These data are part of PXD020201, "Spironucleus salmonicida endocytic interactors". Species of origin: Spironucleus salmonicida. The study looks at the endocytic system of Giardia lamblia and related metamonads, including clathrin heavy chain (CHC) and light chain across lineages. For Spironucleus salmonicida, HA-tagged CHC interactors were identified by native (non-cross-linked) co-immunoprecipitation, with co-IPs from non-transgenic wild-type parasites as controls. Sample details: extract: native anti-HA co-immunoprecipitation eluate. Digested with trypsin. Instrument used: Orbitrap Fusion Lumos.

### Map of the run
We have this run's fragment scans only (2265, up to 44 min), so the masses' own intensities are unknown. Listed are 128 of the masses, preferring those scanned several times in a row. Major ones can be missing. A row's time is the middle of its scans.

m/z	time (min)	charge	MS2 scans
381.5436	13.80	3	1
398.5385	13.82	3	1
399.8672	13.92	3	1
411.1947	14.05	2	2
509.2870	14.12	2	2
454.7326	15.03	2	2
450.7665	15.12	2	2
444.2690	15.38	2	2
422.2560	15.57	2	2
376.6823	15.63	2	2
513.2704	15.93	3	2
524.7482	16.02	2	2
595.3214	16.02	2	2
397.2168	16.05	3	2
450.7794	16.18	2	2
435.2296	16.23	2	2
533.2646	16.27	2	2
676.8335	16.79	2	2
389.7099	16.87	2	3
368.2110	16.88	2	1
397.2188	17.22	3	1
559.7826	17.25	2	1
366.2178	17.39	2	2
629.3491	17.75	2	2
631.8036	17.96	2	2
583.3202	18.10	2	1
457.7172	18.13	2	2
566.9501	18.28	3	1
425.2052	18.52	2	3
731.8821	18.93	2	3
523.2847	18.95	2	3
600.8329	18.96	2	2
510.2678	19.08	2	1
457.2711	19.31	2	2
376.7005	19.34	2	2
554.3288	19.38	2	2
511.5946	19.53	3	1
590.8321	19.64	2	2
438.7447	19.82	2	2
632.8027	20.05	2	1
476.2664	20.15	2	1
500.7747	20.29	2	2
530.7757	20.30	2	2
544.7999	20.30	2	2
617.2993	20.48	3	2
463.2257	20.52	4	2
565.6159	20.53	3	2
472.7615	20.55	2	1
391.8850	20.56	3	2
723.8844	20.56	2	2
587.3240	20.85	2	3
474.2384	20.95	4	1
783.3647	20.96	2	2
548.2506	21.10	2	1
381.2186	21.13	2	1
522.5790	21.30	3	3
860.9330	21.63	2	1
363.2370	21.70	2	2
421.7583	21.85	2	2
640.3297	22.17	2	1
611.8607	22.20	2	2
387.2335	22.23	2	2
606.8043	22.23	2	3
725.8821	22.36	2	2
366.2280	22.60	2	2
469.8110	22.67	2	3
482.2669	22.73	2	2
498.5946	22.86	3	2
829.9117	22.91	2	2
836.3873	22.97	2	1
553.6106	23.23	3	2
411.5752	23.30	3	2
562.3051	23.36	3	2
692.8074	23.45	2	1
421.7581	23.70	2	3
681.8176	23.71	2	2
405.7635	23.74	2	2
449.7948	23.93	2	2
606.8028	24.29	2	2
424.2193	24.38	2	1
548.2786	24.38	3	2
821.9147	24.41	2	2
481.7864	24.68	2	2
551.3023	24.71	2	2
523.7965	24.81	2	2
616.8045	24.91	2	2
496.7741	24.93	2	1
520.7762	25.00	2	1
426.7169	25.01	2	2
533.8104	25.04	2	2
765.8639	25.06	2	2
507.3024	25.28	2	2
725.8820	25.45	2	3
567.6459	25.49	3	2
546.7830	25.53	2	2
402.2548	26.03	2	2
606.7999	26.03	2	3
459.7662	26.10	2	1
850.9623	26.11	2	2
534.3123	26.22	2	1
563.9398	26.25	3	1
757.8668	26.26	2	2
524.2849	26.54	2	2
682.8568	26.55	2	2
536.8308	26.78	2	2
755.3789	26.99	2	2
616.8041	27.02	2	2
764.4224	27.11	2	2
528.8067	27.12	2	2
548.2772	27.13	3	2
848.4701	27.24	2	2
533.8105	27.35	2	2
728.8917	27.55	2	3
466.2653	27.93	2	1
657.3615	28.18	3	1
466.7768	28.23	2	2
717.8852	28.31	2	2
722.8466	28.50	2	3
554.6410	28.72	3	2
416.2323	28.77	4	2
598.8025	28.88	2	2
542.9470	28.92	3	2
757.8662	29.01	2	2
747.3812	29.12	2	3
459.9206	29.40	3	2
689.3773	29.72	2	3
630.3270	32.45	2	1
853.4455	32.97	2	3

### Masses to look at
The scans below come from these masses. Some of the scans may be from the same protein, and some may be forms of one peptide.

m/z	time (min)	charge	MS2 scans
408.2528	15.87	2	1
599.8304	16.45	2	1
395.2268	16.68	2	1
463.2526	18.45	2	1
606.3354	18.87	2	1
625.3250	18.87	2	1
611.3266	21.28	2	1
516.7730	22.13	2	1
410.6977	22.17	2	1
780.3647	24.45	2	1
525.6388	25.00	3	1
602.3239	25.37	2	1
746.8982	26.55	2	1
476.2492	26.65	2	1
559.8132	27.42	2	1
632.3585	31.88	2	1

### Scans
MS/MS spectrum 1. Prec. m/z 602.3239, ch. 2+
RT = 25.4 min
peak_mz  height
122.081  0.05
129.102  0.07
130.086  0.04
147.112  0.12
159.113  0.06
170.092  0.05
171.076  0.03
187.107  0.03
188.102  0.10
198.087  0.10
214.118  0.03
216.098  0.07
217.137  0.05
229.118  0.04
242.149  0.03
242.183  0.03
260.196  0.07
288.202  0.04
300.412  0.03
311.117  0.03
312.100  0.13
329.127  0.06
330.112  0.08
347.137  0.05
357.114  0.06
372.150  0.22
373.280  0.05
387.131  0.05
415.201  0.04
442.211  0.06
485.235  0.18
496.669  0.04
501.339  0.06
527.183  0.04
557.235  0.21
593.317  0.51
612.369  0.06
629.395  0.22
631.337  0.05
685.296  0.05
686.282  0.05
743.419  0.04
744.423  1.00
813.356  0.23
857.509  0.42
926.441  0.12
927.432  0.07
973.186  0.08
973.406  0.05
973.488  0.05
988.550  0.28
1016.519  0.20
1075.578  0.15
Best candidate: QSMIDQQLLK
ID confidence: high, 99%
Alternatives: none in contention
From: Dynein heavy chain (SS50377_11591, V6LUK7)
Peak identities: y6 744.423, precursor-H2O++ 593.317, y7 857.509, y8 988.550, b7-H2O 813.356, int. DQQ 372.150, y5 629.395, b5-H2O 557.235, int. IDQQ 485.235, y9 1075.578, y1 147.112, b8-H2O 926.441, a2 188.102, b2-H2O 198.087, b3-NH3 330.112, b2 216.098, y1-H2O 129.102, y2 260.196, b4-H2O 442.211, b3-H2O 329.127, y5-NH3 612.369, y4 501.339, y3 373.280, b6-H2O 685.296, b6-NH3 686.282, b3 347.137, y1-NH3 130.086, int. ID 229.118, y2-H2O 242.183, int. QL 242.149

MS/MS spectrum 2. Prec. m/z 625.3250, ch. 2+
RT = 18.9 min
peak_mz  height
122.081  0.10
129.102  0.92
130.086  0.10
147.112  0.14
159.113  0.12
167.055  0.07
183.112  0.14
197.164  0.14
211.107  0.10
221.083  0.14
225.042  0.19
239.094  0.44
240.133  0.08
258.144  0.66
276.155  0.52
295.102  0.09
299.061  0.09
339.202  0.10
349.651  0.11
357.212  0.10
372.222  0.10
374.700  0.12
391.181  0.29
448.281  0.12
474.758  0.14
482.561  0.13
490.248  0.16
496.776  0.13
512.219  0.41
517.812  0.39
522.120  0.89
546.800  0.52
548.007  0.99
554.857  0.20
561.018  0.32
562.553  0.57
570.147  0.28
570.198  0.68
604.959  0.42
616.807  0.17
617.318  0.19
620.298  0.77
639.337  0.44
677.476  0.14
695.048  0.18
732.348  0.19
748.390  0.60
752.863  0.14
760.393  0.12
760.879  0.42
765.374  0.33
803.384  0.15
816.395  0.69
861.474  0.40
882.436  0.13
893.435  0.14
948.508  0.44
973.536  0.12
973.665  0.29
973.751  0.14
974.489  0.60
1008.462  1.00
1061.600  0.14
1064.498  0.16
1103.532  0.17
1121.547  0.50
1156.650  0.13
Best candidate: KIDQFQVDEK
ID confidence: high, 99%
Alternatives: none in contention
From: Dynein heavy chain (SS50377_11591, V6LUK7)
Peak identities: y8 1008.462, y1-H2O 129.102, y2-H2O 258.144, b8 974.489, y2 276.155, y9 1121.547, y6 765.374, y3 391.181, precursor-NH3++ 616.807, b9 1103.532, y4 490.248, y1 147.112, y7 893.435, b6 760.393, y1-NH3 130.086, b3-H2O 339.202, b3 357.212
Likely co-fragmented peptide: LNQNETDLSLKTEQSR, 3+, precursor 625.99. Ions: y5 620.298, y6 748.390, y7 861.474, y8 948.508

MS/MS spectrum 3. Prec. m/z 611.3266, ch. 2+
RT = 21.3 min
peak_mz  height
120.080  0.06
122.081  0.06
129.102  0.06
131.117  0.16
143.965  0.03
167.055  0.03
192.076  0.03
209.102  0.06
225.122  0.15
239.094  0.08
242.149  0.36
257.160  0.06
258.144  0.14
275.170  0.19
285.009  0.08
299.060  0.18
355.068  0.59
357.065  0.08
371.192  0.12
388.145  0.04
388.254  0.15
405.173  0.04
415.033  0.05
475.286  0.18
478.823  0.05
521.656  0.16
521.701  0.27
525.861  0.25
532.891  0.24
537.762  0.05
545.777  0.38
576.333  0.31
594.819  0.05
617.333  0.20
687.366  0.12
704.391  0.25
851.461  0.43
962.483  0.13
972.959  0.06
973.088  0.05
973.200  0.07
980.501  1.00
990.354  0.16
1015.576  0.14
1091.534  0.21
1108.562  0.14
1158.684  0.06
Best candidate: IQEFQTSLQK
ID confidence: high, 99%
Alternatives: none in contention
From: Dynein heavy chain (SS50377_11591, V6LUK7)
Peak identities: y8 980.501, y7 851.461, y9-H2O++ 545.777, b2 242.149, y5 576.333, y6 704.391, y9-NH3 1091.534, y2 275.170, y4 475.286, b2-NH3 225.122, y3 388.254, y2-NH3 258.144, y9 1108.562, y8-H2O 962.483, b3 371.192, y6-NH3 687.366, Imm-F 120.080, y1-H2O 129.102, y2-H2O 257.160, int. QEF 405.173

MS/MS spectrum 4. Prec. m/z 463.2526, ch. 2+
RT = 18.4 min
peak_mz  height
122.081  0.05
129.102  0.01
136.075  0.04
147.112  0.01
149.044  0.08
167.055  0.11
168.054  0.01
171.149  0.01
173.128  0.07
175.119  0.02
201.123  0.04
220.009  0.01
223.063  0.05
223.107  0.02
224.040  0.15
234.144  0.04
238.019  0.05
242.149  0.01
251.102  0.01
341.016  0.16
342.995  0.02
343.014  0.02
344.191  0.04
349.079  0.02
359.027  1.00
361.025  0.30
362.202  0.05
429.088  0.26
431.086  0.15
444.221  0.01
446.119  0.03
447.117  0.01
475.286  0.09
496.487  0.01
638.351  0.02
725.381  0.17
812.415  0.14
Best candidate: LSSYLQSK
ID confidence: high, 99%
Alternatives: none in contention
From: Dynein heavy chain (SS50377_11591, V6LUK7)
Peak identities: y6 725.381, y7 812.415, y4 475.286, a2 173.128, y3 362.202, y3-H2O 344.191, y2 234.144, Imm-Y 136.075, b2 201.123, y5 638.351, y1-H2O 129.102, y1 147.112

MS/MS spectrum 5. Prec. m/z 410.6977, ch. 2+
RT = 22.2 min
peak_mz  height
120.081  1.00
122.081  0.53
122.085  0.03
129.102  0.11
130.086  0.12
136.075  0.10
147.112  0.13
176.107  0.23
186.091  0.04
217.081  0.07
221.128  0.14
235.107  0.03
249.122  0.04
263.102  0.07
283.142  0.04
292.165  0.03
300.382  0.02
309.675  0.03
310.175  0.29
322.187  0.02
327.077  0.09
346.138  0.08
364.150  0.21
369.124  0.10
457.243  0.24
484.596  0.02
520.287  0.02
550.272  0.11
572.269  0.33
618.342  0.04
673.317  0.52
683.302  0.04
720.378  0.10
Best candidate: unidentified

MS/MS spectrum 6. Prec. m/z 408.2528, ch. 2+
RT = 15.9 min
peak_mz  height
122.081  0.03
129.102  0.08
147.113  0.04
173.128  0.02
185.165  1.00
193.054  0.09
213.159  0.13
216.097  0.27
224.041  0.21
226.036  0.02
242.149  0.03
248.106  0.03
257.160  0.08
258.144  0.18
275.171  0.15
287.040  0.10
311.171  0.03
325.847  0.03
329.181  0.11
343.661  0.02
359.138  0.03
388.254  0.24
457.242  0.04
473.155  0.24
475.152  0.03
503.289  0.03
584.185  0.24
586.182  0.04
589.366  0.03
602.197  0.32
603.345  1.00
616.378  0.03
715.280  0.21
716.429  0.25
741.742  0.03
Best candidate: VISQIQK
ID confidence: medium, 80%
Alternatives: none in contention
From: Dynein heavy chain (SS50377_11591, V6LUK7), if the peptide is right
Peak identities: a2 185.165, y5 603.345, int. SQ 216.097, y6 716.429, y3 388.254, y2-NH3 258.144, y2 275.171, b2 213.159, int. ISQ 329.181, y1-H2O 129.102, y2-H2O 257.160, y1 147.113, int. SQIQ 457.242, int. QI 242.149, int. ISQ-H2O 311.171

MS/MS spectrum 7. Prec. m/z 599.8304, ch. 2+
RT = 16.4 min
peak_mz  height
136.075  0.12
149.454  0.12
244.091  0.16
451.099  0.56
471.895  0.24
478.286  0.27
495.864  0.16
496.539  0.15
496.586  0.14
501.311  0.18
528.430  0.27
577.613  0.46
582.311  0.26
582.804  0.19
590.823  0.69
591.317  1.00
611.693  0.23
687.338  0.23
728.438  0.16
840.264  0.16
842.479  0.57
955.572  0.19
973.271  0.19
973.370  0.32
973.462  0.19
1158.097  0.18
Best candidate: QDINNIRTPK
ID confidence: fairly high, 90%
Alternatives: none in contention
From: Dynein heavy chain (SS50377_11591, V6LUK7)
Peak identities: precursor-NH3++ 591.317, precursor-H2O++ 590.823, y7 842.479, y8++ 478.286, y8 955.572, y4 501.311, b2 244.091, y6 728.438

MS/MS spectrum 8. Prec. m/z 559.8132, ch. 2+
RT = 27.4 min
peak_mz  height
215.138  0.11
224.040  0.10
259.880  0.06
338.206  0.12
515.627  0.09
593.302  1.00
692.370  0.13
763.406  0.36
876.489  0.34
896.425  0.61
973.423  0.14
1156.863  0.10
Best candidate: EILGIPAYSR
ID confidence: fairly high, 90%
Alternatives: none in contention
From: Dynein heavy chain (SS50377_11591, V6LUK7)
Peak identities: y5 593.302, y7 763.406, y8 876.489, b3-H2O 338.206, a2 215.138

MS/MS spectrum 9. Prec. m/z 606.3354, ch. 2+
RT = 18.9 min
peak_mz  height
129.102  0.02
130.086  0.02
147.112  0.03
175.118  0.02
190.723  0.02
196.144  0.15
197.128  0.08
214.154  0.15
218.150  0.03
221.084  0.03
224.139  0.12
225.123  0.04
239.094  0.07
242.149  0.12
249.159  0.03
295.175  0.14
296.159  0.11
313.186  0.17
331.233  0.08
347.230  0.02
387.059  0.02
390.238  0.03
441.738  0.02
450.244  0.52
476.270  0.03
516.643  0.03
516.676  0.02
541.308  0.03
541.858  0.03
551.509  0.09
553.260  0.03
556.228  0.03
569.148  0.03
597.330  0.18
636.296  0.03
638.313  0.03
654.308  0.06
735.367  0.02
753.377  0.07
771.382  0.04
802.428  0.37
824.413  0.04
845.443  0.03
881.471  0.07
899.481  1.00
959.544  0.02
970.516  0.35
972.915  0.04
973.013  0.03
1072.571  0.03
Best candidate: QLAPPTQETVK
ID confidence: high, 99%
Alternatives: none in contention
From: Dynein heavy chain (SS50377_11591, V6LUK7)
Peak identities: y8 899.481, y8++ 450.244, y7 802.428, y9 970.516, precursor-H2O++ 597.330, b3 313.186, a2 214.154, b3-H2O 295.175, b2 242.149, b2-H2O 224.139, b3-NH3 296.159, y8-H2O 881.471, int. PPTQET 654.308, b2-NH3 225.123, y4 476.270, y1 147.112, int. PPTQE 553.260, y3 347.230, y1-NH3 130.086, y1-H2O 129.102

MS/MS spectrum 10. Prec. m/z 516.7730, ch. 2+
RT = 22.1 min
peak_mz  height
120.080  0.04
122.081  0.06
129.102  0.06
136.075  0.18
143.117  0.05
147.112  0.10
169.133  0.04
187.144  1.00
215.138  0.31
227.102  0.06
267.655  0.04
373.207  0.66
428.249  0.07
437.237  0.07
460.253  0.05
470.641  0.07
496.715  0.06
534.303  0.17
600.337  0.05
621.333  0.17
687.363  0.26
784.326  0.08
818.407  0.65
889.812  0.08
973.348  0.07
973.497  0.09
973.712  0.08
Best candidate: TLMSNLPEK
ID confidence: high, 99%
Alternatives: none in contention
From: Dynein heavy chain (SS50377_11591, V6LUK7)
Peak identities: a2 187.144, y3 373.207, y7 818.407, b2 215.138, y6 687.363, y1 147.112, y1-H2O 129.102, int. PE 227.102, y5 600.337

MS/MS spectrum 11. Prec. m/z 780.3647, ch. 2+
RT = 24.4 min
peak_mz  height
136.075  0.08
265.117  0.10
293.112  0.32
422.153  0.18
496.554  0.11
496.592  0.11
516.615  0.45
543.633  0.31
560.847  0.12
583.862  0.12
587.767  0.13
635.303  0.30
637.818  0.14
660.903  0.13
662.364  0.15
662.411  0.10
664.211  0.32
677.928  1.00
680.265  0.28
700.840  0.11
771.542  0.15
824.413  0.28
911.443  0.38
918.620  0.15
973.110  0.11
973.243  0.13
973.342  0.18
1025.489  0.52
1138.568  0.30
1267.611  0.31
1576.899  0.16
Best candidate: YEELNSYLNDTAK
ID confidence: fairly high, 90%
Alternatives: none in contention
From: Dynein heavy chain (SS50377_11591, V6LUK7)
Peak identities: y9 1025.489, y8 911.443, b2 293.112, y11 1267.611, y10 1138.568, y7 824.413, b3 422.153, a2 265.117, Imm-Y 136.075

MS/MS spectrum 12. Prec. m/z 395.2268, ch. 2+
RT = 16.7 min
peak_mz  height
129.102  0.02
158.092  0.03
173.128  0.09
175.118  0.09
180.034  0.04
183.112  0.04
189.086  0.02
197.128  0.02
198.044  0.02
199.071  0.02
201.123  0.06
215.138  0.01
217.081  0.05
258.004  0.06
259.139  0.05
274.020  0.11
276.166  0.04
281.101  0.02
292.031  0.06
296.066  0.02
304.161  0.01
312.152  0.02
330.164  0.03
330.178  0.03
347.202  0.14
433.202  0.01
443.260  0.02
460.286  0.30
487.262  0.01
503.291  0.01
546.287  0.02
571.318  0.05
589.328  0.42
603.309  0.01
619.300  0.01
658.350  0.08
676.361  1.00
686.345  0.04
Best candidate: ISELATR
ID confidence: high, 99%
Alternatives: none in contention
From: Dynein heavy chain (SS50377_11591, V6LUK7)
Peak identities: y6 676.361, y5 589.328, y4 460.286, y3 347.202, a2 173.128, y1 175.118, y6-H2O 658.350, b2 201.123, y5-H2O 571.318, y2-NH3 259.139, int. SE 217.081, b2-H2O 183.112, y2 276.166, b3 330.164, y3-NH3 330.178, y1-NH3 158.092, b3-H2O 312.152, int. SE-CO 189.086, y4-NH3 443.260, int. SE-H2O 199.071

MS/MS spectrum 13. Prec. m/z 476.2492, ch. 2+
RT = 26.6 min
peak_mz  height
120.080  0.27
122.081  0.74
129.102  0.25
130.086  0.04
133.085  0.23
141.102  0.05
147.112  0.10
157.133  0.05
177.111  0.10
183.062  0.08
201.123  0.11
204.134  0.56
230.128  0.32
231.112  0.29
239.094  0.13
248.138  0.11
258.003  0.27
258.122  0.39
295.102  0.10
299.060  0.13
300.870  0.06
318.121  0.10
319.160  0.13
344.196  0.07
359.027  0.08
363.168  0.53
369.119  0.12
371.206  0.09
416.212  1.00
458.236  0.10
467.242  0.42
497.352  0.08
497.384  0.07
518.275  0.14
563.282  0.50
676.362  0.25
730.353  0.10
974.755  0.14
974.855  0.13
Best candidate: QFIFPDGK
ID confidence: high, 99%
Alternatives: none in contention
From: Dynein heavy chain (SS50377_11591, V6LUK7)
Peak identities: y4 416.212, y2 204.134, y5 563.282, precursor-H2O++ 467.242, b2-H2O 258.122, Imm-F 120.080, y6 676.362, y1-H2O 129.102, b4-H2O 518.275, y3 319.160, a2 248.138, b6-H2O 730.353, y1 147.112, b3-H2O 371.206, y1-NH3 130.086

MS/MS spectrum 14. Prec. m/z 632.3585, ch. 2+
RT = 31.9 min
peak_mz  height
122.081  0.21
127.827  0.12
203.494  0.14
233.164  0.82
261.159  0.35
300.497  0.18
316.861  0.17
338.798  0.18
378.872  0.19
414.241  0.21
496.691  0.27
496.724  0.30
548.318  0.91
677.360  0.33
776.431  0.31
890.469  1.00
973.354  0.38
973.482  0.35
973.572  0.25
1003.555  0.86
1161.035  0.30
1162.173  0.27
Best candidate: IFINVEPYIR
ID confidence: high, 99%
Alternatives: none in contention
From: Dynein heavy chain (SS50377_11591, V6LUK7)
Peak identities: y7 890.469, y4 548.318, y8 1003.555, a2 233.164, b2 261.159, y5 677.360, y6 776.431

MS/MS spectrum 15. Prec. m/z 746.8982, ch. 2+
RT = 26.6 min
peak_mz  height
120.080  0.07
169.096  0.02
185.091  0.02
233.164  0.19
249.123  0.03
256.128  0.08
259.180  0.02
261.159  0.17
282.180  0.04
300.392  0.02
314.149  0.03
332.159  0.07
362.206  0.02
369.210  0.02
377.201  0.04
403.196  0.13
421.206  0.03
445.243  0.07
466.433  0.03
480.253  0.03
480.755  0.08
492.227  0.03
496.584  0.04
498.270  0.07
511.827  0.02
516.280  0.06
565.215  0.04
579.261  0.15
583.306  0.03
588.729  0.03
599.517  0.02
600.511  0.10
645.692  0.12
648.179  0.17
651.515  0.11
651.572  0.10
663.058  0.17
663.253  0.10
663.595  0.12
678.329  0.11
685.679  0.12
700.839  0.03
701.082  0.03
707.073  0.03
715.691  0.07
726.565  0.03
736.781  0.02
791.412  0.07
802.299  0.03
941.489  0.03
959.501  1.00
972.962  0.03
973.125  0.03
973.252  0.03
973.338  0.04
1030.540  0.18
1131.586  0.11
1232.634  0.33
Best candidate: IFTTAPALVSDTEK
ID confidence: high, 99%
Alternatives: none in contention
From: Dynein heavy chain (SS50377_11591, V6LUK7)
Peak identities: y9 959.501, y12 1232.634, a2 233.164, y10 1030.540, b2 261.159, y5 579.261, y6 678.329, y11 1131.586, Imm-F 120.080, y7 791.412, b4-H2O 445.243, b5-H2O 516.280, y3 377.201, int. PAL 282.180, int. FTTA 421.206, int. PALVSD 583.306, y9-H2O 941.489, y9++ 480.253, int. FT 249.123, y4 492.227, b3 362.206, int. AP 169.096

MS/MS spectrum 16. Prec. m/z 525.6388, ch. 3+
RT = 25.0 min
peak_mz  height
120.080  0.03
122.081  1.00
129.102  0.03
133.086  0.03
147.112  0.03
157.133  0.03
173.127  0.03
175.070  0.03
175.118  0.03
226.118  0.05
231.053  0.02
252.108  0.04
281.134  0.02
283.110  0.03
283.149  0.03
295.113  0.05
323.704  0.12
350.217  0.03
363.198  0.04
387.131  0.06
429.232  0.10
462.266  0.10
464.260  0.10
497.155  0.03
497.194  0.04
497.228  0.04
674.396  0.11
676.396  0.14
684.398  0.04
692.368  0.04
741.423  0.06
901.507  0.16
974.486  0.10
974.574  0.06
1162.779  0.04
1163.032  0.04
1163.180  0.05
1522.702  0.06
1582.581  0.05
Best candidate: VIHNPLPQTLVTSR
ID confidence: high, 99%
Alternatives: none in contention
From: Dynein heavy chain (SS50377_11591, V6LUK7)
Peak identities: y8 901.507, y6 676.396, b6 674.396, y4 462.266, b4 464.260, y3 363.198, y1 175.118, b3 350.217

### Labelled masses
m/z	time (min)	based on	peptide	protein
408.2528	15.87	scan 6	VISQIQK (uncertain)	Dynein heavy chain (V6LUK7), if the peptide is right
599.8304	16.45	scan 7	QDINNIRTPK	Dynein heavy chain (V6LUK7)
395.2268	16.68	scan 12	ISELATR	Dynein heavy chain (V6LUK7)
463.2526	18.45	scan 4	LSSYLQSK	Dynein heavy chain (V6LUK7)
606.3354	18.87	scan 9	QLAPPTQETVK	Dynein heavy chain (V6LUK7)
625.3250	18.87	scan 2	KIDQFQVDEK	Dynein heavy chain (V6LUK7)
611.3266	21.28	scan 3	IQEFQTSLQK	Dynein heavy chain (V6LUK7)
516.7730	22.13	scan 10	TLMSNLPEK	Dynein heavy chain (V6LUK7)
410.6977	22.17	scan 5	unknown	-
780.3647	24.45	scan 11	YEELNSYLNDTAK	Dynein heavy chain (V6LUK7)
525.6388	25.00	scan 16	VIHNPLPQTLVTSR	Dynein heavy chain (V6LUK7)
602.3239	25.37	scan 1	QSMIDQQLLK	Dynein heavy chain (V6LUK7)
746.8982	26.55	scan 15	IFTTAPALVSDTEK	Dynein heavy chain (V6LUK7)
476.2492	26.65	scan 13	QFIFPDGK	Dynein heavy chain (V6LUK7)
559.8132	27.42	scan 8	EILGIPAYSR	Dynein heavy chain (V6LUK7)
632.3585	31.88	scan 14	IFINVEPYIR	Dynein heavy chain (V6LUK7)

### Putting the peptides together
- Scans 1, 2, 3, 4, 7, 8, 9, 10, 11, 12, 13, 14, 15 and 16: 14 peptides of Dynein heavy chain (SS50377_11591, V6LUK7). These scans cover residues 69-82, 170-179, 296-313, 379-392, 924-933, 1068-1080, 1224-1234, 1384-1392, 1476-1495, 1666-1682 and 1852-1859 of its 5090 residues. Scan 6 may belong here too.